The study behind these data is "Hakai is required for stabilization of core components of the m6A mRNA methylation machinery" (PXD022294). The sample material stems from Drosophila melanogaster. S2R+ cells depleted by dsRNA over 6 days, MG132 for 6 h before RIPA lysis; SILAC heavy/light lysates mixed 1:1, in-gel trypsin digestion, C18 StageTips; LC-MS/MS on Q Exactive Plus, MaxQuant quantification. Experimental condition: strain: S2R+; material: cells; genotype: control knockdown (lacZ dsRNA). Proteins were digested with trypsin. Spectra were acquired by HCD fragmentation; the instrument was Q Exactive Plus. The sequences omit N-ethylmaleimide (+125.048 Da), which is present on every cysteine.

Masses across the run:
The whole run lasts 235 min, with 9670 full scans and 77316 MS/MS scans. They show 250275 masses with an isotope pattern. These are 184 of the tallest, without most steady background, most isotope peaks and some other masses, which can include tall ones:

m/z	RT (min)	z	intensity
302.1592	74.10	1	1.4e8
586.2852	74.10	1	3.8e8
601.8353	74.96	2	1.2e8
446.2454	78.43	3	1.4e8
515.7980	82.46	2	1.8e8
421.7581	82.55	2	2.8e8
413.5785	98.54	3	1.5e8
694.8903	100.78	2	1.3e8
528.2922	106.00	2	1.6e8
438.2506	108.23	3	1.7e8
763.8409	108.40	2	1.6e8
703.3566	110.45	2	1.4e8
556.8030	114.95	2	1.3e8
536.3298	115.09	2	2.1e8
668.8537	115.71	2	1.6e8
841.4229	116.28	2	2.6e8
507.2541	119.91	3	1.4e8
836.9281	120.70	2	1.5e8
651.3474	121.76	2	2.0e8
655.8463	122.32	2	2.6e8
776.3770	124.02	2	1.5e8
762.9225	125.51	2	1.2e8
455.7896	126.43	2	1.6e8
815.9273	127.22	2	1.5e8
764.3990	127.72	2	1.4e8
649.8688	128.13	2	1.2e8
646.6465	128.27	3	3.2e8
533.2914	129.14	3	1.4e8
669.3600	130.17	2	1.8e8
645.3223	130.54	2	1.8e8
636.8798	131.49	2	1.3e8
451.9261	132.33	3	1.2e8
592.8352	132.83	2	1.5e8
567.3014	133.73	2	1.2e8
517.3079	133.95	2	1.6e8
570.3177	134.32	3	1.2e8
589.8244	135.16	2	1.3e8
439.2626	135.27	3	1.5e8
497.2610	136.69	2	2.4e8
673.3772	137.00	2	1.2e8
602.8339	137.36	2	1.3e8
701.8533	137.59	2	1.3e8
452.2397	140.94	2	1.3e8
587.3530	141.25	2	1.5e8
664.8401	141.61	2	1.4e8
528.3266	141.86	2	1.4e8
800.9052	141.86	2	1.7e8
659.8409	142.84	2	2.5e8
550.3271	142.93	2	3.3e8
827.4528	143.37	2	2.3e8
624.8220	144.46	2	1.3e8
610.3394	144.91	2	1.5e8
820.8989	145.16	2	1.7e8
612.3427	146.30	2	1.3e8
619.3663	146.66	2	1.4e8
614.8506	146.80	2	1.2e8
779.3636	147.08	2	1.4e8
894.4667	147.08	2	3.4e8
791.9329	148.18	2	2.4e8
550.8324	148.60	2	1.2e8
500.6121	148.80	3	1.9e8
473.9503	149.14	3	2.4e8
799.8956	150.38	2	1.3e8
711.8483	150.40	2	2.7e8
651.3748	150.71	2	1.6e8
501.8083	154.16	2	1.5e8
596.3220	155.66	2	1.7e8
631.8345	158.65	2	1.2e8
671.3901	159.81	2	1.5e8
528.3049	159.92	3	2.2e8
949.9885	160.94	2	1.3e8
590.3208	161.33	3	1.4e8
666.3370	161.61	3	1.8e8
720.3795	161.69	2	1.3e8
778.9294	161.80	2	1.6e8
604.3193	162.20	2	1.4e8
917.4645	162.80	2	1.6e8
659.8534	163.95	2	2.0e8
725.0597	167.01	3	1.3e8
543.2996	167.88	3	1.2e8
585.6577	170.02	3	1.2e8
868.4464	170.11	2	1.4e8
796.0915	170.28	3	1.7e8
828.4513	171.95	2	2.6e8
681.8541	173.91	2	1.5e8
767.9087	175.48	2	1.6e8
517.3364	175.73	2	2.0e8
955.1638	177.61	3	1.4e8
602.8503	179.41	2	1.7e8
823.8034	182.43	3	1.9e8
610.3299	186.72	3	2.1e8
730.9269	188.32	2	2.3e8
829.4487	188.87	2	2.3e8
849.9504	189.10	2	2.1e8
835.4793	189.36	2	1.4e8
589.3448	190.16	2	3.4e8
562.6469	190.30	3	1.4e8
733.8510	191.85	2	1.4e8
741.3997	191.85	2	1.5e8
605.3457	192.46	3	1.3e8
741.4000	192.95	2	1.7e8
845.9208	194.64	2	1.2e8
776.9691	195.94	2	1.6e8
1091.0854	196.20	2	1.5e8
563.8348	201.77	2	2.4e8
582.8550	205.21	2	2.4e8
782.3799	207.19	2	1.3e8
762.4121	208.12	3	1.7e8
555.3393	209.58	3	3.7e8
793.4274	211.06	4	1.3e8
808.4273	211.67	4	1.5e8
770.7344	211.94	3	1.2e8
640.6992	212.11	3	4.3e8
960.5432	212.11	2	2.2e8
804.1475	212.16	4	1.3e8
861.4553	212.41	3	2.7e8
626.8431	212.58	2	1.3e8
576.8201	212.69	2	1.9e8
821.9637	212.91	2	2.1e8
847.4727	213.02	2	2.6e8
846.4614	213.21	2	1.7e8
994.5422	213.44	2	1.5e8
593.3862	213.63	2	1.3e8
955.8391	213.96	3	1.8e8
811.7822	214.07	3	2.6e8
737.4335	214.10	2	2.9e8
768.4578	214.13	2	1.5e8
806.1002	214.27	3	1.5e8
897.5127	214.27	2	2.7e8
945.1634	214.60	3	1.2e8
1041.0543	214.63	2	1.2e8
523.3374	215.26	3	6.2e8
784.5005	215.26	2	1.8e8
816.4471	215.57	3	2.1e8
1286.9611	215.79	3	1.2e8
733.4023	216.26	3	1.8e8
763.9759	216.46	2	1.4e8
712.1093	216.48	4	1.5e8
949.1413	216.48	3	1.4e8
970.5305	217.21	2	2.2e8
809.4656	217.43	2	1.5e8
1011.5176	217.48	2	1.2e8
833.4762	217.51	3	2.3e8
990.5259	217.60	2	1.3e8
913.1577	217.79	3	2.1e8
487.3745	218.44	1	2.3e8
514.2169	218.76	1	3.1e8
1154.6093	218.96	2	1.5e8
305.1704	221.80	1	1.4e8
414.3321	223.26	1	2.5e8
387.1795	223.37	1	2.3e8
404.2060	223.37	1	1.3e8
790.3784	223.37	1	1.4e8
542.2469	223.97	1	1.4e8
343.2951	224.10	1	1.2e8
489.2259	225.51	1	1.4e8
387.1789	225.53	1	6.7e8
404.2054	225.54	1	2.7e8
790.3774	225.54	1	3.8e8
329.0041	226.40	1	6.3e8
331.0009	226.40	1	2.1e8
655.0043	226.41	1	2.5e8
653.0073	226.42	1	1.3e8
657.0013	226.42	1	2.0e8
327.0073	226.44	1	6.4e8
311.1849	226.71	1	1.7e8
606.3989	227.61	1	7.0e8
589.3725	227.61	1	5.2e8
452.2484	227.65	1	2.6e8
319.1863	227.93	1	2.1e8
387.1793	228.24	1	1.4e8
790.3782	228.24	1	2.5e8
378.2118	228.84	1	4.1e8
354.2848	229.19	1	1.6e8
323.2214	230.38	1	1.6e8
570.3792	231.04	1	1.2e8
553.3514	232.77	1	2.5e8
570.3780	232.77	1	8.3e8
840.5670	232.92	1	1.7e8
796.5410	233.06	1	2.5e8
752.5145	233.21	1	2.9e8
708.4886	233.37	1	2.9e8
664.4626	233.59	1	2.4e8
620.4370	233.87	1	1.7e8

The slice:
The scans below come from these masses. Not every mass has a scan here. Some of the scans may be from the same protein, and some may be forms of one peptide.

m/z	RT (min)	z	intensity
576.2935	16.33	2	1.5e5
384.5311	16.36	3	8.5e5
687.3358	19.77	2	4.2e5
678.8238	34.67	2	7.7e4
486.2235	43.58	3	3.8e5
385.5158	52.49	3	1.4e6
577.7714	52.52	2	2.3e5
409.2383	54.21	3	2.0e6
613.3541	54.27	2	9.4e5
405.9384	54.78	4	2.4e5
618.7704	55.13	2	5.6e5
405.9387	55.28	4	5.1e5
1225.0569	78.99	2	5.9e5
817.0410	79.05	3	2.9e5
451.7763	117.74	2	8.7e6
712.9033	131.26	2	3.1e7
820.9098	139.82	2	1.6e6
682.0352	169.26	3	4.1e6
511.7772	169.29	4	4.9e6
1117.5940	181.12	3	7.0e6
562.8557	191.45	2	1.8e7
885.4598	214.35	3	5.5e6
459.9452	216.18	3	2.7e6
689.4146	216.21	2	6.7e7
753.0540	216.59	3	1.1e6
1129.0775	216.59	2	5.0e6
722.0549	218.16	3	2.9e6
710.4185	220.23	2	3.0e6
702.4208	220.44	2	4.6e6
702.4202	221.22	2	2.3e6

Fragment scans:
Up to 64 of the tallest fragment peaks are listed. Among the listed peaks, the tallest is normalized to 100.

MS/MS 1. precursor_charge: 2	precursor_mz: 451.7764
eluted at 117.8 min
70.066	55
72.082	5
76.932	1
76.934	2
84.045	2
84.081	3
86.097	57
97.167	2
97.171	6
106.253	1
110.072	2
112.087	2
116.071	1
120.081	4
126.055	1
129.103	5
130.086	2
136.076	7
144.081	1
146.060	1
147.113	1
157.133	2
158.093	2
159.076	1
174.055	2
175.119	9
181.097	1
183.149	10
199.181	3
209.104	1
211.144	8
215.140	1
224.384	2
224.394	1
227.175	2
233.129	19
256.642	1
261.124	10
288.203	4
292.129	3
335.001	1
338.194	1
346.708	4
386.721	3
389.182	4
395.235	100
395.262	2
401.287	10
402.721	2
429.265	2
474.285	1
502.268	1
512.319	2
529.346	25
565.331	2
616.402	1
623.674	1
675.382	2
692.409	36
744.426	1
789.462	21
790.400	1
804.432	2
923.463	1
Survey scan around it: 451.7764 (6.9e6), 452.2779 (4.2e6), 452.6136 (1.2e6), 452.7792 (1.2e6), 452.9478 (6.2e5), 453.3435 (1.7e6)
Ion assignments: imm. P at 70.066, imm. Q-NH3 at 84.045, imm. L/I at 86.097, imm. R-NH3 at 112.087, imm. Y at 136.076, y1-NH3 at 158.093, y1 at 175.119, a2 at 183.149, internal IL-CO at 199.181, b2 at 211.144, internal IL at 227.175, internal PY-CO at 233.129, internal PY at 261.124, y2 at 288.203, internal YQ at 292.129, y5-NH3^2 at 338.194, y5^2 at 346.708, y6-NH3^2 at 386.721, internal PYQ at 389.182, y6^2 at 395.235, y3 at 401.287, b4 at 502.268, y4-NH3 at 512.319, y4 at 529.346, y5-NH3 at 675.382, y5 at 692.409, y6 at 789.462
Putative IDs:
#1 LPYQILR, 0.99
Source protein: Protein purity of essence (poe, Q9VLT5)

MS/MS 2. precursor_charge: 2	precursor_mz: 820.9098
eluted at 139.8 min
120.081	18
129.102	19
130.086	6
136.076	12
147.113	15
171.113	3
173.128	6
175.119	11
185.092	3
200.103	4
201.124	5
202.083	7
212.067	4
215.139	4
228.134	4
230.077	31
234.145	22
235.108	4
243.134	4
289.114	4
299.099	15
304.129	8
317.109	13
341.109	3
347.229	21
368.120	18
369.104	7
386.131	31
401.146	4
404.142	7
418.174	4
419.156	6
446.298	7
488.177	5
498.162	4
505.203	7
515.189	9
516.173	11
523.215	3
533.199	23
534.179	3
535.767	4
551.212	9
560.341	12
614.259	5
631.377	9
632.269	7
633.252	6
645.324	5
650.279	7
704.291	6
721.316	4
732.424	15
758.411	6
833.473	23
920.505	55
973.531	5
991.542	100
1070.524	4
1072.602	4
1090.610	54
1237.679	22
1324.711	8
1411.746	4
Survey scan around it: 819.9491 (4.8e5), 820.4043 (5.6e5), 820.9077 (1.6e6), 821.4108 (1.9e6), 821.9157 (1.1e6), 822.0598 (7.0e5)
Ion assignments: imm. F at 120.081, y1-H2O at 129.102, y1-NH3 at 130.086, y1 at 147.113, internal VA at 171.113, internal LS-CO at 173.128, internal LS at 201.124, a2 at 202.083, b2-H2O at 212.067, b2 at 230.077, y2 at 234.145, internal SF at 235.108, a3 at 289.114, b3-H2O at 299.099, b3 at 317.109, y3 at 347.229, b4-H2O at 386.131, b4 at 404.142, y4 at 446.298, a5 at 523.215, b5-H2O at 533.199, b5-NH3 at 534.179, b5 at 551.212, y5 at 560.341, y6 at 631.377, b6-H2O at 632.269, b6-NH3 at 633.252, b6 at 650.279, b7-NH3 at 704.291, b7 at 721.316, y7 at 732.424, y8 at 833.473, y9 at 920.505, y10-H2O at 973.531, y10 at 991.542, y11-H2O at 1072.602, y11 at 1090.610, y12 at 1237.679, y13 at 1324.711, y14 at 1411.746
Putative IDs:
#1 DNSSFVASTTANVLSK, 0.99
Source protein: Protein purity of essence (poe, Q9VLT5)

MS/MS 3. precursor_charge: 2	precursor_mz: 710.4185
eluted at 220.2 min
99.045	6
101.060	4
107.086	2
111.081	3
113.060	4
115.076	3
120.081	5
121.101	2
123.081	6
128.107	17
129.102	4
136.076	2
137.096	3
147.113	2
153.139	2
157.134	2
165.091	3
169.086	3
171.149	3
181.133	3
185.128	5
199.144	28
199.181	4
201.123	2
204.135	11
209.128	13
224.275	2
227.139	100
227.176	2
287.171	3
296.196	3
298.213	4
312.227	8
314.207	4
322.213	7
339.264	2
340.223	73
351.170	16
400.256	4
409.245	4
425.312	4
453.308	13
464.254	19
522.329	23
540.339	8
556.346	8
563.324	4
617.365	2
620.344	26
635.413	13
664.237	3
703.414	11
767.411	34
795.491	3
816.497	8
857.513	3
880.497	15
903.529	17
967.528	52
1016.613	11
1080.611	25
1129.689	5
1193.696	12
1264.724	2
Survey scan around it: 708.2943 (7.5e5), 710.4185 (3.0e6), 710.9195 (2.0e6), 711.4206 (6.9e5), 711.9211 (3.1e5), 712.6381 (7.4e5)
Ion assignments: imm. F at 120.081, a1 at 128.107, y1-H2O at 129.102, y1 at 147.113, internal AL-CO at 157.134, internal AL at 185.128, a2 at 199.144, internal LL-CO at 199.181, internal LS at 201.123, y2 at 204.135, b2-H2O at 209.128, b2 at 227.139, internal LL at 227.176, y3-CH4SO at 287.171, internal LLS-H2O at 296.196, internal ALL at 298.213, a3 at 312.227, internal LLS at 314.207, b3-H2O at 322.213, b3 at 340.223, y3 at 351.170, y4-CH4SO at 400.256, a4 at 425.312, b4 at 453.308, y4 at 464.254, b5-H2O at 522.329, b5 at 540.339, y6-CH4SO at 556.346, y5 at 563.324, y6 at 620.344, b6-H2O at 635.413, y7-CH4SO at 703.414, y7 at 767.411, y8-CH4SO at 816.497, b8 at 857.513, y8 at 880.497, y9-CH4SO at 903.529, y9 at 967.528, y10-CH4SO at 1016.613, y10 at 1080.611, y11 at 1193.696, y12 at 1264.724
Putative IDs:
#1 (+42.01)-LALLSLFGVLM(+15.99)GK, 0.90
Source protein: Protein purity of essence (poe, Q9VLT5)

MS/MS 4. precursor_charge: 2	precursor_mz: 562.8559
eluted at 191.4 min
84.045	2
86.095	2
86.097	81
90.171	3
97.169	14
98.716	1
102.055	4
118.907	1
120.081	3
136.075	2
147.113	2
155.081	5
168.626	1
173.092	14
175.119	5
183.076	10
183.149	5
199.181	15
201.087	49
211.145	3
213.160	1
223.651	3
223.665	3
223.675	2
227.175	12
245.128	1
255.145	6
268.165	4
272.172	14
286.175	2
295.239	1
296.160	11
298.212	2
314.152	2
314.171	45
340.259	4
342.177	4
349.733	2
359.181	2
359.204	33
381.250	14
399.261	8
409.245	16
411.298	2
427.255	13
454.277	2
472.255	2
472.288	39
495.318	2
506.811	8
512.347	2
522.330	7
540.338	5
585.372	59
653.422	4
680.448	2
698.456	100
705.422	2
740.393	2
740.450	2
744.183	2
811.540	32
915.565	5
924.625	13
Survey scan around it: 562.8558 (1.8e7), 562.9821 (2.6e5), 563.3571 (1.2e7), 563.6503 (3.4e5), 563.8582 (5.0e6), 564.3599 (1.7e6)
Ion assignments: imm. E-H2O at 84.045, imm. L/I at 86.097, a1 at 102.055, a2 at 173.092, y1 at 175.119, b2-H2O at 183.076, internal LI-CO at 199.181, b2 at 201.087, internal LI at 227.175, y2-NH3 at 255.145, y2 at 272.172, a3 at 286.175, b3-H2O at 296.160, internal ALI at 298.212, b3 at 314.171, internal LIL at 340.259, y3-NH3 at 342.177, y6^2 at 349.733, y3 at 359.204, a4 at 399.261, b4-H2O at 409.245, internal ALIL at 411.298, b4 at 427.255, y4-H2O at 454.277, y4 at 472.288, a5 at 512.347, b5-H2O at 522.330, b5 at 540.338, y5 at 585.372, b6 at 653.422, y6-H2O at 680.448, y6 at 698.456, y7 at 811.540, y8 at 924.625
Putative IDs:
#1 EALILLLSPR, 0.99
Source protein: Protein purity of essence (poe, Q9VLT5)

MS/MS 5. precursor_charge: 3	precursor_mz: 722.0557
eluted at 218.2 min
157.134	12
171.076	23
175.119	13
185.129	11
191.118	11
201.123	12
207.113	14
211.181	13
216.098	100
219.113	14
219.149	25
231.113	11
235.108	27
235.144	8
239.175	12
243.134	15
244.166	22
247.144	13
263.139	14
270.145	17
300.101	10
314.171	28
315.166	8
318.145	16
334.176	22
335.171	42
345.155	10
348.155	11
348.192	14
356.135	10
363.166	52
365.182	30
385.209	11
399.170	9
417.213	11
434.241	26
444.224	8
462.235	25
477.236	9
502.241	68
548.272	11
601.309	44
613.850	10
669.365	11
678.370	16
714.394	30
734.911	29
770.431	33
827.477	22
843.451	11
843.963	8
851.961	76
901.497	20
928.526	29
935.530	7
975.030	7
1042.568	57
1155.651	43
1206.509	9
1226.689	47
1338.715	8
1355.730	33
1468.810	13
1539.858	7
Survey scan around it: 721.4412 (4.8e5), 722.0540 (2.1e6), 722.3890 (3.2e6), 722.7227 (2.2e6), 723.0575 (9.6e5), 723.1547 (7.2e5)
Ion assignments: internal AL-CO at 157.134, internal AL at 185.129, internal AF-CO at 191.118, internal YA-CO at 207.113, b3 at 216.098, internal AF at 219.113, internal FV-CO at 219.149, internal YA at 235.108, internal VY-CO at 235.144, internal LE at 243.134, internal FV at 247.144, internal VY at 263.139, internal ALE at 314.171, internal VYA at 334.176, a4 at 335.171, b4-H2O at 345.155, y2-NH3 at 348.155, internal YAL at 348.192, internal HW(+31.99) at 356.135, b4 at 363.166, y2 at 365.182, internal ALEA at 385.209, a5 at 434.241, b5-H2O at 444.224, b5 at 462.235, internal YALE at 477.236, y3 at 502.241, y4 at 601.309, y10^2 at 613.850, y11-H2O^2 at 669.365, y11^2 at 678.370, y5 at 714.394, y12^2 at 734.911, y13^2 at 770.431, y6 at 827.477, y14-NH3^2 at 843.451, y14^2 at 851.961, y15^2 at 901.497, y7 at 928.526, y16^2 at 975.030, y8 at 1042.568, y9 at 1155.651, y10 at 1226.689, y11-NH3 at 1338.715, y11 at 1355.730, y12 at 1468.810, y13 at 1539.858
Putative IDs:
#1 SGAFVYALEALNTLLVHW(+31.99)K, 0.90
Source protein: Protein purity of essence (poe, Q9VLT5)

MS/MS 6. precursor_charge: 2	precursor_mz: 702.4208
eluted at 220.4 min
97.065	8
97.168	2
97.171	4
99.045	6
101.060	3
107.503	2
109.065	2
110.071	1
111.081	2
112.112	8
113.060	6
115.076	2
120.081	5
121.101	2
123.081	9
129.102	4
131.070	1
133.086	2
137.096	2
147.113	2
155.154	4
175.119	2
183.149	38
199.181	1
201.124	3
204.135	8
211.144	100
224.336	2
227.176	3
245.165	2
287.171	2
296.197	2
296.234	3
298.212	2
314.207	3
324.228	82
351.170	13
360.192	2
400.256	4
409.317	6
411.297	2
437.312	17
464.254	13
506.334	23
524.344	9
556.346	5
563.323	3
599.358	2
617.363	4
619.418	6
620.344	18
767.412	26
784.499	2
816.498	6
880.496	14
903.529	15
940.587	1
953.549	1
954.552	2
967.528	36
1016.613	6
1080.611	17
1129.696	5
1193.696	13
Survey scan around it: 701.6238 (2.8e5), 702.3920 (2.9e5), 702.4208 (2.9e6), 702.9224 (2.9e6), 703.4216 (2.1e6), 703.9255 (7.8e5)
Compared with scan 3, the neutral mass is about 16.00 Da lighter. The peaks in common include scan 3's y4, y5, y6, y7, y8, y9, y10 and y11. Shifted by that mass: scan 3's b2 to 211.144, b3 to 324.228, b4 to 437.312, b5 to 524.344.
Ion assignments: a1 at 112.112, imm. F at 120.081, y1-H2O at 129.102, y1 at 147.113, a2 at 183.149, internal LL-CO at 199.181, internal LS at 201.124, y2 at 204.135, b2 at 211.144, internal LL at 227.176, y3-CH4SO at 287.171, internal LLS-H2O at 296.197, a3 at 296.234, internal ALL at 298.212, internal LLS at 314.207, b3 at 324.228, y3 at 351.170, internal VLM(+15.99) at 360.192, y4-CH4SO at 400.256, a4 at 409.317, b4 at 437.312, y4 at 464.254, b5-H2O at 506.334, b5 at 524.344, y6-CH4SO at 556.346, y5 at 563.323, b6-H2O at 619.418, y6 at 620.344, y7 at 767.412, b7 at 784.499, y8-CH4SO at 816.498, y8 at 880.496, y9-CH4SO at 903.529, b9 at 940.587, y9 at 967.528, y10-CH4SO at 1016.613, y10 at 1080.611, y11-CH4SO at 1129.696, y11 at 1193.696
Putative IDs:
#1 (+26.02)-LALLSLFGVLM(+15.99)GK, 0.85
Source protein: Protein purity of essence (poe, Q9VLT5)

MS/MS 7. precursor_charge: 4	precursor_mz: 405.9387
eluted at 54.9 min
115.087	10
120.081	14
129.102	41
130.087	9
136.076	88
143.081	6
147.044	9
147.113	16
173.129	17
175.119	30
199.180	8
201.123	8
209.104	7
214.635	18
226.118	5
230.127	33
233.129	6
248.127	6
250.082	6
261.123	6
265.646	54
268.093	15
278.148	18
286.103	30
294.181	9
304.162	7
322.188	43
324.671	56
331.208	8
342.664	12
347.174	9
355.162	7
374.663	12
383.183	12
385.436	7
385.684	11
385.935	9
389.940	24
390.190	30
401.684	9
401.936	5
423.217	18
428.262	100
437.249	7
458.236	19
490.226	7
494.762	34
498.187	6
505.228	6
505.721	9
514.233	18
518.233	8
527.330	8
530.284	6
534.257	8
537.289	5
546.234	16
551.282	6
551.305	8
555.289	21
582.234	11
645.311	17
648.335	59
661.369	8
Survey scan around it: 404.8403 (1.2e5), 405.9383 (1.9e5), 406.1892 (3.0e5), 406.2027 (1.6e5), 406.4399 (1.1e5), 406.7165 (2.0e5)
Ion assignments: imm. F at 120.081, imm. Y at 136.076, y1 at 175.119, y3^2 at 230.127, y4^2 at 265.646, y2 at 322.188, y9^3 at 347.174, p-CH4SO^4 at 389.940, p-CH4SO^4 isotope at 390.190, p-NH3^4 at 401.684, p-NH3^4 isotope at 401.936, y7^2 at 423.217, b4-CH4SO at 518.233, y4 at 530.284, b9^2 at 546.234, b4 at 582.234, y5 at 645.311
Putative IDs:
#1 M(+15.99)YRDGHSLDAHFR, 0.99
Source protein: Protein purity of essence (poe, Q9VLT5)

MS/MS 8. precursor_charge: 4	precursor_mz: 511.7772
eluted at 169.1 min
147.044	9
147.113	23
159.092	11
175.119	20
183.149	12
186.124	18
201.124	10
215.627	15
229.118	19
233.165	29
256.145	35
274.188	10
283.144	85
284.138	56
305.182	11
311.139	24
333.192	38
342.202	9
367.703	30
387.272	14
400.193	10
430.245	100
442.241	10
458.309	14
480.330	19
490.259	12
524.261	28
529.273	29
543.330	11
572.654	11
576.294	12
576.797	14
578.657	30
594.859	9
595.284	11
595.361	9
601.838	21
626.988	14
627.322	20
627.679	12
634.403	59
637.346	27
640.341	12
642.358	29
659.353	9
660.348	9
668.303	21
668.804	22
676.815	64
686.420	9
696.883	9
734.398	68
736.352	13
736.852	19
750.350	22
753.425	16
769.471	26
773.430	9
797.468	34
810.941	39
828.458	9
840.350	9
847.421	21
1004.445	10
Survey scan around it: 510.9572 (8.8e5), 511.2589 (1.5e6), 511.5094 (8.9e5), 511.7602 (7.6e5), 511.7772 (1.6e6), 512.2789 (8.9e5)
Ion assignments: y1 at 147.113, y2-NH3 at 201.124, a2 at 283.144, y3 at 305.182, b2 at 311.139, internal IDL at 342.202, y4 at 442.241, y5 at 529.273, y11^2 at 576.294, y11^2 isotope at 576.797, y16^3 at 578.657, y17^3 at 627.679, y12^2 at 640.341, y6 at 642.358, y13^2 at 696.883, y14^2 at 753.425, y15^2 at 810.941, y8 at 828.458
Putative IDs:
#1 YFIDLLKHDASVISHSAK, 0.99
Source protein: Protein purity of essence (poe, Q9VLT5)

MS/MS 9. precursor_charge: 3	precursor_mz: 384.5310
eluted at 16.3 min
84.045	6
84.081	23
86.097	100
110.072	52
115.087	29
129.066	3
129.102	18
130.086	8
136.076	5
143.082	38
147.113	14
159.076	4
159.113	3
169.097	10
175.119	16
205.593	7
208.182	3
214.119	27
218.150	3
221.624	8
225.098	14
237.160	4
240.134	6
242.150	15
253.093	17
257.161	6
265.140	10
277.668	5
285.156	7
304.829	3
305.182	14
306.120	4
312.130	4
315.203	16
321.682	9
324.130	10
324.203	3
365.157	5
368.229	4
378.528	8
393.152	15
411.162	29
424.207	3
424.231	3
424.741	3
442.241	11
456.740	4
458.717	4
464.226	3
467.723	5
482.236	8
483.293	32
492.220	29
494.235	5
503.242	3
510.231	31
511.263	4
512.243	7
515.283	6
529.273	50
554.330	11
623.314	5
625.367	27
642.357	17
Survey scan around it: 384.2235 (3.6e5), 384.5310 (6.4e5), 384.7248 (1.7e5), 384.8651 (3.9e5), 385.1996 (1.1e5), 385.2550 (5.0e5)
Against scan 8, this peptide measures about 892.51 Da lighter. The peaks in common include that scan's y1, y3, y4, y5 and y6.
Ion assignments: imm. K-NH3 at 84.081, imm. L/I at 86.097, imm. H at 110.072, y1-H2O at 129.102, y1-NH3 at 130.086, y1 at 147.113, internal AS at 159.076, y2 at 218.150, y4^2 at 221.624, a2 at 225.098, b2 at 253.093, y5^2 at 265.140, y3 at 305.182, b3-H2O at 306.120, internal SHS at 312.130, y6^2 at 321.682, b3 at 324.130, p-H2O^3 at 378.528, b4-H2O at 393.152, b4 at 411.162, b8^2 at 424.207, y4-H2O at 424.231, y4 at 442.241, b9-H2O^2 at 458.717, b9^2 at 467.723, a5 at 482.236, b5-H2O at 492.220, b10-H2O^2 at 494.235, b10^2 at 503.242, b5 at 510.231, y5-H2O at 511.263, y5-NH3 at 512.243, y5 at 529.273, b6 at 623.314, y6 at 642.357
Putative IDs:
#1 HDASVISHSAK, 0.99
Source protein: Protein purity of essence (poe, Q9VLT5)

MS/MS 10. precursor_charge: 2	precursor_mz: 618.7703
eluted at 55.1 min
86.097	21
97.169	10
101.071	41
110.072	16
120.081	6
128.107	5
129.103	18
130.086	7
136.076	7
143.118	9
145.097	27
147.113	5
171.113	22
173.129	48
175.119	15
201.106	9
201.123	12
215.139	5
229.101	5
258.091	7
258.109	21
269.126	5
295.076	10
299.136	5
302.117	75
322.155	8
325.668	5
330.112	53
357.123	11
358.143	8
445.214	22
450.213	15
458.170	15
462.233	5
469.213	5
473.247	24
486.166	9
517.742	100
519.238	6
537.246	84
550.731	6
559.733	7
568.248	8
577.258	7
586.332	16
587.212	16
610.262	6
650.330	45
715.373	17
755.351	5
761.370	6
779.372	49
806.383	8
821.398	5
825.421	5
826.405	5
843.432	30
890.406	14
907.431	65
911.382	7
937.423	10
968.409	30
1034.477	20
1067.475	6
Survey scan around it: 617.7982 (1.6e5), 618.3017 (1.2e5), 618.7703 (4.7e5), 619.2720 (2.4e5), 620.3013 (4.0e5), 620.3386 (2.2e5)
Ion assignments: imm. L/I at 86.097, imm. Q at 101.071, internal IS-CO at 173.129, y1 at 175.119, internal IS at 201.123, internal QE at 258.109, y4^2 at 269.126, a2 at 302.117, y2 at 322.155, y5^2 at 325.668, b2 at 330.112, internal CQ at 357.123, y7-H2O^2 at 445.214, y3 at 450.213, b3 at 458.170, y4-CH4SO at 473.247, internal CQE at 486.166, y4-H2O at 519.238, y4 at 537.246, y8-NH3^2 at 559.733, y8^2 at 568.248, y5-CH4SO at 586.332, b4 at 587.212, p-NH3^2 at 610.262, y5 at 650.330, y6-CH4SO at 715.373, y6 at 779.372, y7-CH4SO at 843.432, y7-NH3 at 890.406, y7 at 907.431
Putative IDs:
#1 TCQEISQM(+15.99)R, 0.99
Source protein: Protein purity of essence (poe, Q9VLT5)

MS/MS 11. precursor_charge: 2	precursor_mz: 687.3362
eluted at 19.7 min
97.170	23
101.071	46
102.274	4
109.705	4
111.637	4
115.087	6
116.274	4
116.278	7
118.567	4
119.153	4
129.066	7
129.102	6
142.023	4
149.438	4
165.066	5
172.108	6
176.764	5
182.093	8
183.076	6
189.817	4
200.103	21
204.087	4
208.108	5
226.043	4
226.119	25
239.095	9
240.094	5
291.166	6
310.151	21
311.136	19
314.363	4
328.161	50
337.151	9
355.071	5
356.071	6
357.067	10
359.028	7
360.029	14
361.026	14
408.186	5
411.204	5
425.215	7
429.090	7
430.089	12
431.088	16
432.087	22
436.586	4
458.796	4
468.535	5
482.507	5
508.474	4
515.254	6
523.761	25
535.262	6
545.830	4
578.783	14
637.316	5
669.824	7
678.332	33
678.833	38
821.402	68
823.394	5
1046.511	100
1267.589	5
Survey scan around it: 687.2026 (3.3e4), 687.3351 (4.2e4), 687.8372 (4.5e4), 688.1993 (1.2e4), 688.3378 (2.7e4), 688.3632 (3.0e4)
Ion assignments: a1 at 101.071, y1-H2O at 129.102, a2 at 172.108, b2-H2O at 182.093, b2-NH3 at 183.076, b2 at 200.103, internal QP at 226.119, y3 at 291.166, b3-H2O at 310.151, b3-NH3 at 311.136, b3 at 328.161, b4-NH3 at 408.186, y9^2 at 411.204, b4 at 425.215, y11^2 at 523.761, b5-H2O at 535.262, y12-H2O^2 at 578.783, y7 at 637.316, p-H2O^2 at 678.332, p-H2O^2 isotope at 678.833, y9 at 821.402, y11 at 1046.511
Putative IDs:
#1 QAQPQPSTSSASGK, 0.90
Source protein: Protein purity of essence (poe, Q9VLT5)

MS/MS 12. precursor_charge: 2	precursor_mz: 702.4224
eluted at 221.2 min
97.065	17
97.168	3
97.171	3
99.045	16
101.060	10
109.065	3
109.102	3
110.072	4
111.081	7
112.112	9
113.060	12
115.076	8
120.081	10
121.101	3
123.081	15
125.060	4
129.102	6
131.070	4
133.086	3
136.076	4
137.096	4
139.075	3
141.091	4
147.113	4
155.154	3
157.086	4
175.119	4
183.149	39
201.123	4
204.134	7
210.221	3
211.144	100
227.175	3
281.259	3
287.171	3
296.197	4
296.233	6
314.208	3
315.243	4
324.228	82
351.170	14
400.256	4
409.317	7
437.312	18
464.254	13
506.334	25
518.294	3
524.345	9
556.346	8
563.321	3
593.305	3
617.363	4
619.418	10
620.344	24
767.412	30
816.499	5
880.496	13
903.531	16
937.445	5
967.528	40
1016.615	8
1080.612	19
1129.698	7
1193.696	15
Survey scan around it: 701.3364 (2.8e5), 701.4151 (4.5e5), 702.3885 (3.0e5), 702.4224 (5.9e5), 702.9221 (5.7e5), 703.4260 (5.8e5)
Same precursor as scan 6. Recurring here: that scan's y4, y5, y6, y7, y8, y9, y10 and y11.
Ion assignments: a1 at 112.112, imm. F at 120.081, y1-H2O at 129.102, y1 at 147.113, a2 at 183.149, internal LS at 201.123, y2 at 204.134, b2 at 211.144, internal LL at 227.175, y3-CH4SO at 287.171, internal LLS-H2O at 296.197, a3 at 296.233, internal LLS at 314.208, b3 at 324.228, y3 at 351.170, y4-CH4SO at 400.256, a4 at 409.317, b4 at 437.312, y4 at 464.254, b5-H2O at 506.334, b5 at 524.345, y6-CH4SO at 556.346, y5 at 563.321, b6-H2O at 619.418, y6 at 620.344, y7 at 767.412, y8-CH4SO at 816.499, y8 at 880.496, y9-CH4SO at 903.531, y9 at 967.528, y10-CH4SO at 1016.615, y10 at 1080.612, y11-CH4SO at 1129.698, y11 at 1193.696
Putative IDs:
#1 (+26.02)-LALLSLFGVLM(+15.99)GK, 0.85
Source protein: Protein purity of essence (poe, Q9VLT5)

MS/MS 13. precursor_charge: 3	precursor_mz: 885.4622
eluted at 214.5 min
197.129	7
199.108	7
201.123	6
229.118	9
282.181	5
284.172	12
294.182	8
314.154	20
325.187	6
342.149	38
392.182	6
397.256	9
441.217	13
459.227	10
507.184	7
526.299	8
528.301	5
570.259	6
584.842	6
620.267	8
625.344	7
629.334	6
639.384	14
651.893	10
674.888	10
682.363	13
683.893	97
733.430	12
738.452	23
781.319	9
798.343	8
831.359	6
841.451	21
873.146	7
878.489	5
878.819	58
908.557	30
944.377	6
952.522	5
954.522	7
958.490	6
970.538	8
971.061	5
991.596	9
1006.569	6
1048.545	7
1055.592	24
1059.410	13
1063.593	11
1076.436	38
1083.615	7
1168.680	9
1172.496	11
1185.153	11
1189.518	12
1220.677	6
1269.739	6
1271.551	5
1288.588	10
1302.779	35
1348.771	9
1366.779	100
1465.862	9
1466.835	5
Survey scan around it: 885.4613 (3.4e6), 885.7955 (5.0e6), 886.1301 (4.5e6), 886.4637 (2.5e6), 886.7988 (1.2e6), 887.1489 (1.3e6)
Ion assignments: internal VP at 197.129, internal PT at 199.108, internal VE-CO at 201.123, internal VE at 229.118, y2 at 284.172, a2 at 314.154, b2 at 342.149, internal YDI at 392.182, y3 at 397.256, b3 at 441.217, internal PTLM(+15.99) at 459.227, internal NNYD at 507.184, y4 at 526.299, y9^2 at 528.301, b4 at 570.259, y10^2 at 584.842, internal PTLM(+15.99)GI at 629.334, y5 at 639.384, y12-CH4SO^2 at 651.893, y12-H2O^2 at 674.888, y12^2 at 683.893, y13^2 at 733.430, y6 at 738.452, b6-NH3 at 781.319, b6 at 798.343, y8 at 908.557, b7-NH3 at 944.377, y9-CH4SO at 991.596, y9 at 1055.592, b8-NH3 at 1059.410, b8 at 1076.436, y10 at 1168.680, b9-NH3 at 1172.496, b9 at 1189.518, b10 at 1288.588, y12-CH4SO at 1302.779, y12-H2O at 1348.771, y12 at 1366.779
Putative IDs:
#1 ICVENNYDIVPTLM(+15.99)GIVLELHK, 0.90
Source protein: Protein purity of essence (poe, Q9VLT5)

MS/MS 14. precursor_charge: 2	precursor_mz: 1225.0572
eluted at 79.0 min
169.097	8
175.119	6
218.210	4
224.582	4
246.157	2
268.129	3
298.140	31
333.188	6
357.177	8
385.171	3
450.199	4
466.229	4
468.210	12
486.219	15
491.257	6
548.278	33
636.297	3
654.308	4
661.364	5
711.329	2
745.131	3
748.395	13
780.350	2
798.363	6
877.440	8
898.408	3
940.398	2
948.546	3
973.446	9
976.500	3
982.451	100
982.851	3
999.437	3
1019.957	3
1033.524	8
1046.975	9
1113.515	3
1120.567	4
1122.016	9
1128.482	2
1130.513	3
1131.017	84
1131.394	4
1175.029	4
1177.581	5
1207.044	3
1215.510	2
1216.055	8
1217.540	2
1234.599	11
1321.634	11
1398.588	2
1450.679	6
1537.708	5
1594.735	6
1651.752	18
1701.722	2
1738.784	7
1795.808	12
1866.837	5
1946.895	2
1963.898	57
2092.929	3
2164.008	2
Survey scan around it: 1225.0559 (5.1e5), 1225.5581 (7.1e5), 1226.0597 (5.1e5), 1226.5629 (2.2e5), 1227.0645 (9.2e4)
Ion assignments: internal PA at 169.097, y1 at 175.119, y2 at 246.157, b3-H2O at 268.129, internal PAE at 298.140, y3 at 333.188, b4 at 357.177, internal SPAE at 385.171, internal PAEPA at 466.229, b5-H2O at 468.210, b5 at 486.219, y5 at 491.257, y6 at 548.278, b7-H2O at 636.297, b7 at 654.308, y7 at 661.364, b8 at 711.329, y8 at 748.395, b9-H2O at 780.350, b9 at 798.363, y9 at 877.440, y21^2 at 898.408, y23-H2O^2 at 973.446, y10 at 976.500, y23^2 at 982.451, b12 at 999.437, y11 at 1033.524, y24^2 at 1046.975, y12 at 1120.567, y26-H2O^2 at 1122.016, b13 at 1128.482, y26^2 at 1131.017, y13 at 1177.581, b14 at 1215.510, p-H2O^2 at 1216.055, y14 at 1234.599, y15 at 1321.634, b17-H2O at 1398.588, y16 at 1450.679, y17 at 1537.708, y18 at 1594.735, y19 at 1651.752, b20 at 1701.722, y20 at 1738.784, y21 at 1795.808, y22 at 1866.837, y23 at 1963.898, y24 at 2092.929
Putative IDs:
#1 TSPAEPAGSGGSESGGSGVESIGGTSAR, 0.99
Source protein: Protein purity of essence (poe, Q9VLT5)

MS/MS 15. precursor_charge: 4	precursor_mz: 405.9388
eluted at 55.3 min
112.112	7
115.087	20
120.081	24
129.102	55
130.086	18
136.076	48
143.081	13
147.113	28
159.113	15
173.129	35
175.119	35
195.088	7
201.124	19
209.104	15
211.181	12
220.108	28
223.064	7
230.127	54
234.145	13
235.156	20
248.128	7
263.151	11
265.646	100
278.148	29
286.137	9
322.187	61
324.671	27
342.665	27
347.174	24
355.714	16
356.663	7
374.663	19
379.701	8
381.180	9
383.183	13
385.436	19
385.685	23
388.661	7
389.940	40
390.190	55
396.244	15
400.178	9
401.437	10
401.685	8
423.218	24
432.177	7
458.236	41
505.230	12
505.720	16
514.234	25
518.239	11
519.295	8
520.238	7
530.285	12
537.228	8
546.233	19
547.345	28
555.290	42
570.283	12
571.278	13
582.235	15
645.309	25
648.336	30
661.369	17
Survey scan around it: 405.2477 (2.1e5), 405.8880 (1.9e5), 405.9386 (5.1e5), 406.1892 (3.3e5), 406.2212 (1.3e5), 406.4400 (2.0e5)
Same precursor as scan 7 and at about the same time. The peaks in common include that scan's y1, y2, y3^2, y4, y4^2, y5, y7^2 and y9^3.
Ion assignments: imm. F at 120.081, imm. Y at 136.076, y1 at 175.119, y3^2 at 230.127, y4^2 at 265.646, y2 at 322.187, y9^3 at 347.174, y6^2 at 379.701, b6^2 at 388.661, p-CH4SO^4 at 389.940, p-CH4SO^4 isotope at 390.190, p-H2O^4 at 401.437, p-NH3^4 at 401.685, y7^2 at 423.218, b7^2 at 432.177, b4-CH4SO at 518.239, y4 at 530.285, b9-H2O^2 at 537.228, b9^2 at 546.233, b4 at 582.235, y5 at 645.309
Putative IDs:
#1 M(+15.99)YRDGHSLDAHFR, 0.99
Source protein: Protein purity of essence (poe, Q9VLT5)

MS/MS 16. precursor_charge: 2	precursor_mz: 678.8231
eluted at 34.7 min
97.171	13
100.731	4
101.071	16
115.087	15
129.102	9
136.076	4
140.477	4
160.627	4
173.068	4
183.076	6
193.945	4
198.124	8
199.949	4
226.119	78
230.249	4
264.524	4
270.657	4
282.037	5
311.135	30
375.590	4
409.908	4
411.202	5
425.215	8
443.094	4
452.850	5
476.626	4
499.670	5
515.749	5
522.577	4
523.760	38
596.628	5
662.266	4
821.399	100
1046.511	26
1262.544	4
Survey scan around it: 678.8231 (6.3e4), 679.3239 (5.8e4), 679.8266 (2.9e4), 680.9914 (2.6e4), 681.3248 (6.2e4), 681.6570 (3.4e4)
Compared with scan 11, this peptide measures about 17.03 Da lighter. Recurring here: scan 11's y9, y9^2, y11 and y11^2. Shifted by that mass: scan 11's b2 to 183.076, b3 to 311.135.
Ion assignments: imm. Q at 101.071, y1-H2O at 129.102, b2 at 183.076, internal QP-CO at 198.124, internal QP at 226.119, b3 at 311.135, y9^2 at 411.202, internal AQPQ at 425.215, y11^2 at 523.760, y9 at 821.399, y11 at 1046.511
Putative IDs:
#1 (-17.03)-QAQPQPSTSSASGK, 0.60
Source protein: Protein purity of essence (poe, Q9VLT5), if the peptide is right

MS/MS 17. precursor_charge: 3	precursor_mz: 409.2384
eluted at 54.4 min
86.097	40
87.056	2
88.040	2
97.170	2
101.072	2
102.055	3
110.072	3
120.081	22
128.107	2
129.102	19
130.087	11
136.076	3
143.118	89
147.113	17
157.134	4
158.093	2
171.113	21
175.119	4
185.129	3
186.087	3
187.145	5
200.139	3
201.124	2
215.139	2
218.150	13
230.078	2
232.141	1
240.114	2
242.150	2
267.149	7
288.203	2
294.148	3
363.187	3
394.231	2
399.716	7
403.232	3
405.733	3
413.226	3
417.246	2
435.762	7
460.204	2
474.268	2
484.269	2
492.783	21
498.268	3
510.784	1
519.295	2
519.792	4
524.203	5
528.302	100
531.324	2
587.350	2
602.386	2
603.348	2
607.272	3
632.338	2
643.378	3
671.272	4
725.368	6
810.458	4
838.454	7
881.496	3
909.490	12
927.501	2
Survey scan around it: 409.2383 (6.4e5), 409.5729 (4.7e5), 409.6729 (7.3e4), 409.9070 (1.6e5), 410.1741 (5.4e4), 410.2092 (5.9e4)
Ion assignments: imm. L/I at 86.097, imm. N at 87.056, imm. Q at 101.072, y1-H2O at 129.102, y1-NH3 at 130.087, a2 at 143.118, y1 at 147.113, internal IA-CO at 157.134, internal AN-CO at 158.093, b2 at 171.113, internal IA at 185.129, internal AN at 186.087, y2-H2O at 200.139, y2-NH3 at 201.124, y2 at 218.150, b3 at 242.150, p-H2O^3 at 403.232, internal ANAR at 413.226, y8^2 at 435.762, y9-NH3^2 at 484.269, y9^2 at 492.783, y10-H2O^2 at 519.295, y10-NH3^2 at 519.792, y10^2 at 528.302, y6 at 643.378
Putative IDs:
#1 GIANARPQSLAK, 0.99
Source protein: Protein purity of essence (poe, Q9VLT5)

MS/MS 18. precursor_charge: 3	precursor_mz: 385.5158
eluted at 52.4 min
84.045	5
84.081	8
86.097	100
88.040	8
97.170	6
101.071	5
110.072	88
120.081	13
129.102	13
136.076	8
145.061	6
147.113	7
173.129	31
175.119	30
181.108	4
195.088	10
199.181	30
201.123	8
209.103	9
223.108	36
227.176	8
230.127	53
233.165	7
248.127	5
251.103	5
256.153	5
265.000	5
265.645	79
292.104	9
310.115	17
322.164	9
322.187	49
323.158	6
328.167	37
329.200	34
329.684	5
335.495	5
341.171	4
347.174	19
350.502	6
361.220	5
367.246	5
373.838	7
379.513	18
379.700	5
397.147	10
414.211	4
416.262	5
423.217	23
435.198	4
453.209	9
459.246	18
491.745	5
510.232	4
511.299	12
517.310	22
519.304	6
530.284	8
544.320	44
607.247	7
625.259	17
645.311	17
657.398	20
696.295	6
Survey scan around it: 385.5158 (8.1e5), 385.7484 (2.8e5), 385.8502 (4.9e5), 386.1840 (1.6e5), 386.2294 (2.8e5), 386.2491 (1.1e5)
Against scan 7, this peptide measures about 466.20 Da lighter. Recurring here: scan 7's y1, y2, y3^2, y4, y4^2, y5, y7^2 and y9^3.
Ion assignments: imm. L/I at 86.097, a1 at 88.040, imm. H at 110.072, imm. F at 120.081, a2 at 145.061, internal SL-CO at 173.129, y1 at 175.119, internal AH-CO at 181.108, internal GH at 195.088, internal SL at 201.123, internal AH at 209.103, y3^2 at 230.127, y4^2 at 265.645, b3-H2O at 292.104, b3 at 310.115, y2 at 322.187, y5^2 at 323.158, y8^3 at 328.167, y9^3 at 347.174, p-H2O^3 at 379.513, y6^2 at 379.700, b4 at 397.147, y7-H2O^2 at 414.211, y7^2 at 423.217, internal HSLD at 453.209, y3 at 459.246, y8^2 at 491.745, b5 at 510.232, y4 at 530.284, b6-H2O at 607.247, b6 at 625.259, y5 at 645.311, b7 at 696.295
Putative IDs:
#1 DGHSLDAHFR, 0.99
Source protein: Protein purity of essence (poe, Q9VLT5)

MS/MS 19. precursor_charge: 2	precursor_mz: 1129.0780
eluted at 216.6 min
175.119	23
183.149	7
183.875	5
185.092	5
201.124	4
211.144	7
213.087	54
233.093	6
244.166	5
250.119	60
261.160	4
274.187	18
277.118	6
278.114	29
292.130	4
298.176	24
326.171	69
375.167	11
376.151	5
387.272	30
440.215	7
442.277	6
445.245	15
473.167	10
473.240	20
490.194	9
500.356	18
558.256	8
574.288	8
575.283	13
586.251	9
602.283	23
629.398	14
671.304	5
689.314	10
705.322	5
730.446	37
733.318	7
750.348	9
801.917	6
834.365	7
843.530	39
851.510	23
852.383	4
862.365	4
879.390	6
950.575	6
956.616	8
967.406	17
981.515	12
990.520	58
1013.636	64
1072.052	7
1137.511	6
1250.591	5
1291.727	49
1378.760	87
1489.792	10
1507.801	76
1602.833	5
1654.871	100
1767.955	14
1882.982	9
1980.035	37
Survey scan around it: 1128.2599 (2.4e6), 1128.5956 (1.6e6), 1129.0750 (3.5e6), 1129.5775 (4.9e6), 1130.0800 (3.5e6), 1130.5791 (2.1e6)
Ion assignments: y1 at 175.119, internal PD-CO at 185.092, internal PD at 213.087, a2 at 250.119, internal IF at 261.160, y2 at 274.187, internal FE at 277.118, b2 at 278.114, internal PDI at 326.171, b3 at 375.167, internal YPD at 376.151, y3 at 387.272, b4-NH3 at 473.167, internal PDIF at 473.240, b4 at 490.194, y4 at 500.356, b5-NH3 at 586.251, internal PDIFE at 602.283, y5 at 629.398, internal PDIFES at 689.314, y6 at 730.446, b6-NH3 at 733.318, b6 at 750.348, y7 at 843.530, b7-NH3 at 862.365, b7 at 879.390, y8 at 956.616, y17-H2O^2 at 981.515, y17^2 at 990.520, y9 at 1013.636, y18^2 at 1072.052, y11 at 1291.727, y12 at 1378.760, y13-H2O at 1489.792, y13 at 1507.801, y14 at 1654.871, y15 at 1767.955, y16 at 1882.982, y17 at 1980.035
Putative IDs:
#1 NYPDIFESYDGLLTEIIVR, 0.99
Source protein: Protein purity of essence (poe, Q9VLT5)

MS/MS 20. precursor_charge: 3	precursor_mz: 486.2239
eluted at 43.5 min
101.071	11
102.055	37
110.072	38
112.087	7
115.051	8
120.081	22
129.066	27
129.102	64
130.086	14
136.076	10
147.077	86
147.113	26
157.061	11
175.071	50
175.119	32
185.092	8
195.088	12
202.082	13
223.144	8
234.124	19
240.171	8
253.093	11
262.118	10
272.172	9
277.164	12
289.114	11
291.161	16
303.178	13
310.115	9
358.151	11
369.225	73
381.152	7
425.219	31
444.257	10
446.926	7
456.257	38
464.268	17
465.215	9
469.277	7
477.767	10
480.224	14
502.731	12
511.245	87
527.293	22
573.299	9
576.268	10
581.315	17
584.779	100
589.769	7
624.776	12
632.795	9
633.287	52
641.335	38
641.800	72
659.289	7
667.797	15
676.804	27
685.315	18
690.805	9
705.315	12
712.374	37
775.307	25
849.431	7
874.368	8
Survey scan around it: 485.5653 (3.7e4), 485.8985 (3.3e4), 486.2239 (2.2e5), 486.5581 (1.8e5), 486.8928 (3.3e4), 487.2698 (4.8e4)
Ion assignments: imm. H at 110.072, imm. R-NH3 at 112.087, imm. F at 120.081, a2 at 147.077, b2-H2O at 157.061, b2 at 175.071, y1 at 175.119, internal SP at 185.092, internal SN at 202.082, internal NF-CO at 234.124, internal DH at 253.093, internal NF at 262.118, y2 at 272.172, b3 at 289.114, internal GDH at 310.115, y3 at 369.225, internal GDHA at 381.152, y8^2 at 425.219, y4 at 456.257, p-H2O^3 at 480.224, y10-NH3^2 at 502.731, y10^2 at 511.245, y5 at 527.293, y11-NH3^2 at 576.268, y11^2 at 584.779, y12-H2O^2 at 632.795, y12-NH3^2 at 633.287, y6 at 641.335, y12^2 at 641.800, y13-NH3^2 at 676.804, y13^2 at 685.315, y7 at 712.374, y8 at 849.431
Putative IDs:
#1 SSNFGDHANASPPR, 0.99
Source protein: Protein purity of essence (poe, Q9VLT5)

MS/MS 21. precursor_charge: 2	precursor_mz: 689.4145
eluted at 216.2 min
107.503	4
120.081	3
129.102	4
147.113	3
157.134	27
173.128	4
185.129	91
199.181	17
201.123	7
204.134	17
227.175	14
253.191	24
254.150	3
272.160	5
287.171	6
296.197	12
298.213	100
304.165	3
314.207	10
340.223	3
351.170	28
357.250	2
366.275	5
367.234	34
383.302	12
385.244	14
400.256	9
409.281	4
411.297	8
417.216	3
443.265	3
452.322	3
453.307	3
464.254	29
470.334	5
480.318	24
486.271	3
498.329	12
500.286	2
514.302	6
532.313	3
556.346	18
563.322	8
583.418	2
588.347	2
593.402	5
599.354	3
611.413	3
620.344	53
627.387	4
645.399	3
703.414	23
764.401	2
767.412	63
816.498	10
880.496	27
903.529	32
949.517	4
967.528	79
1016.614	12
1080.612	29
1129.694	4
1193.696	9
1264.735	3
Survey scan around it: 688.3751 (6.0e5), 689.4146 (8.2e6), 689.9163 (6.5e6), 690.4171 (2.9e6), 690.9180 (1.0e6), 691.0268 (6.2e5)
Relative to scan 6, this peptide measures about 26.01 Da lighter. Shared peaks include scan 6's y4, y5, y6, y7, y8, y9, y10 and y11. Moved by the same mass: scan 6's b2 to 185.129, b3 to 298.213, b4 to 411.297, b5 to 498.329.
Ion assignments: imm. F at 120.081, y1-H2O at 129.102, y1 at 147.113, a2 at 157.134, internal LS-CO at 173.128, b2 at 185.129, internal LL-CO at 199.181, internal LS at 201.123, y2 at 204.134, internal LL at 227.175, y3-CH4SO at 287.171, internal LLS-H2O at 296.197, b3 at 298.213, internal FGV at 304.165, internal LLS at 314.207, y3 at 351.170, a4 at 383.302, internal ALLS at 385.244, y4-CH4SO at 400.256, b4 at 411.297, internal GVLM(+15.99) at 417.216, y4 at 464.254, a5 at 470.334, b5-H2O at 480.318, b5 at 498.329, y6-CH4SO at 556.346, y5 at 563.322, a6 at 583.418, y11-H2O^2 at 588.347, b6-H2O at 593.402, b6 at 611.413, y6 at 620.344, y7-CH4SO at 703.414, y7 at 767.412, y8-CH4SO at 816.498, y8 at 880.496, y9-CH4SO at 903.529, y9-H2O at 949.517, y9 at 967.528, y10-CH4SO at 1016.614, y10 at 1080.612, y11-CH4SO at 1129.694, y11 at 1193.696, y12 at 1264.735
Putative IDs:
#1 LALLSLFGVLM(+15.99)GK, 0.99
Source protein: Protein purity of essence (poe, Q9VLT5)

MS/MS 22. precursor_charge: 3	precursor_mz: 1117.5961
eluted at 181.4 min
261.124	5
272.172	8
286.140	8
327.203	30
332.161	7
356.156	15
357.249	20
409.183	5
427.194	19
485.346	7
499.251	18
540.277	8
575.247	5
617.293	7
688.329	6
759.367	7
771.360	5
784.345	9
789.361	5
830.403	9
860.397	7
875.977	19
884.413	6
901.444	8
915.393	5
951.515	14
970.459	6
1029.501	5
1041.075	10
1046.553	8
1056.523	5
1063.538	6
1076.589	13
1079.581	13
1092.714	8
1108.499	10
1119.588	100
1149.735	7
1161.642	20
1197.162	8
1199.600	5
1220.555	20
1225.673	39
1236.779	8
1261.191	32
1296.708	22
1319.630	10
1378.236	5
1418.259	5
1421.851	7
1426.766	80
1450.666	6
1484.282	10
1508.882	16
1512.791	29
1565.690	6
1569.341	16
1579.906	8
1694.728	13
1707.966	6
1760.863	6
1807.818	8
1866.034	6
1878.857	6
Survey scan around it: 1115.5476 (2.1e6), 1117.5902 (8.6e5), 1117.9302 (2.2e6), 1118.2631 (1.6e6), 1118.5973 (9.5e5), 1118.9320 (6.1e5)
Ion assignments: no ion series assigned
Putative IDs: unknown

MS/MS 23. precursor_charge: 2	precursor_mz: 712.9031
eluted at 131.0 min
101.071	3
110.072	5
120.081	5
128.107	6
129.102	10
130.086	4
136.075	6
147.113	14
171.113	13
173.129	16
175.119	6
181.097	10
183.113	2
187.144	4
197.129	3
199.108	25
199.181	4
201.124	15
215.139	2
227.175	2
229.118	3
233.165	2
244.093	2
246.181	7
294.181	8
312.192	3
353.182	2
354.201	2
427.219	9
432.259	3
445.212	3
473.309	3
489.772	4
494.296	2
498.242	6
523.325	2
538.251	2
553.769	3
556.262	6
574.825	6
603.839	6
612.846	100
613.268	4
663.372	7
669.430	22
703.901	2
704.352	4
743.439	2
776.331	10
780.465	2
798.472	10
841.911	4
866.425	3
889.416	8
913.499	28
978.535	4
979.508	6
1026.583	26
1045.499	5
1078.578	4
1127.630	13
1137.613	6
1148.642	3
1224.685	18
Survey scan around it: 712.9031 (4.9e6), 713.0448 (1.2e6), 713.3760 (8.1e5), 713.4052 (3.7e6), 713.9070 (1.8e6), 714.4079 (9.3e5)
Ion assignments: y1-H2O at 129.102, y1-NH3 at 130.086, y1 at 147.113, internal TP-CO at 171.113, a2 at 173.129, internal TP-H2O at 181.097, b2-H2O at 183.113, internal TL-CO at 187.144, internal PV at 197.129, internal TP at 199.108, b2 at 201.124, internal TL at 215.139, internal LD at 229.118, y2 at 246.181, internal PTL-H2O at 294.181, internal PTL at 312.192, internal PTLD at 427.219, y4 at 473.309, b5-H2O at 494.296, internal PVNIV at 523.325, internal PTLDE at 556.262, y11-H2O^2 at 603.839, y11^2 at 612.846, y12^2 at 663.372, y6 at 669.430, p-H2O^2 at 703.901, y7-H2O at 780.465, y7 at 798.472, y8 at 913.499, y9 at 1026.583, y10 at 1127.630, y11 at 1224.685
Putative IDs:
#1 VTPTLDEPVNIVK, 0.99
Source protein: Protein purity of essence (poe, Q9VLT5)
Probable second peptide in the scan: GKDRPPLVDIGVLYDGHER (3+), giving y1 at 175.119, y4 at 498.242, y5 at 613.268, y6 at 776.331, y7 at 889.416, b9 at 978.535, b11 at 1148.642

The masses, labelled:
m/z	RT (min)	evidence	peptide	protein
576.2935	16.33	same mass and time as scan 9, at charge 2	HDASVISHSAK	poe
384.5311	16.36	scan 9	HDASVISHSAK	poe
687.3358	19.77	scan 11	QAQPQPSTSSASGK	poe
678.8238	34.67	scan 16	(-17.03)-QAQPQPSTSSASGK (uncertain)	poe, if the peptide is right
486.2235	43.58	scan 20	SSNFGDHANASPPR	poe
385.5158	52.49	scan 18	DGHSLDAHFR	poe
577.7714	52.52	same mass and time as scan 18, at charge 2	DGHSLDAHFR	poe
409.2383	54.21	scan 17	GIANARPQSLAK	poe
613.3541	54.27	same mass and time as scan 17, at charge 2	GIANARPQSLAK	poe
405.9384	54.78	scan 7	M(+15.99)YRDGHSLDAHFR	poe
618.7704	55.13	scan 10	TCQEISQM(+15.99)R	poe
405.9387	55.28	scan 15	M(+15.99)YRDGHSLDAHFR	poe
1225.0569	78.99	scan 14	TSPAEPAGSGGSESGGSGVESIGGTSAR	poe
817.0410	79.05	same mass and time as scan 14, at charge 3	TSPAEPAGSGGSESGGSGVESIGGTSAR	poe
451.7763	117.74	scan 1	LPYQILR	poe
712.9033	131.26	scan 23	VTPTLDEPVNIVK	poe
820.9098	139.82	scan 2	DNSSFVASTTANVLSK	poe
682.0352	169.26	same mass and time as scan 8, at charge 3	YFIDLLKHDASVISHSAK	poe
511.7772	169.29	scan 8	YFIDLLKHDASVISHSAK	poe
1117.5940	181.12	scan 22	no label	-
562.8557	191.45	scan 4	EALILLLSPR	poe
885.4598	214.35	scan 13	ICVENNYDIVPTLM(+15.99)GIVLELHK	poe
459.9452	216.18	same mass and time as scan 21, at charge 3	LALLSLFGVLM(+15.99)GK	poe
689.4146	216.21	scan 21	LALLSLFGVLM(+15.99)GK	poe
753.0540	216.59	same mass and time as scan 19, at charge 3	NYPDIFESYDGLLTEIIVR	poe
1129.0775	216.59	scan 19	NYPDIFESYDGLLTEIIVR	poe
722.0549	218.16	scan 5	SGAFVYALEALNTLLVHW(+31.99)K	poe
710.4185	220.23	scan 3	(+42.01)-LALLSLFGVLM(+15.99)GK	poe
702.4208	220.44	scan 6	(+26.02)-LALLSLFGVLM(+15.99)GK	poe
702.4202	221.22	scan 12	(+26.02)-LALLSLFGVLM(+15.99)GK	poe

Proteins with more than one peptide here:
- Scans 1, 2, 3, 4, 5, 6, 7, 8, 9, 10, 11, 12, 13, 14, 15, 17, 18, 19, 20, 21 and 23: 17 peptides of Protein purity of essence (poe, Q9VLT5). These scans cover residues 2732-2778, 2812-2839, 3013-3054, 3183-3195, 3212-3246, 3300-3325, 3378-3390, 3428-3436 and 3489-3502 of its 5322 residues. Scan 16 may belong here too.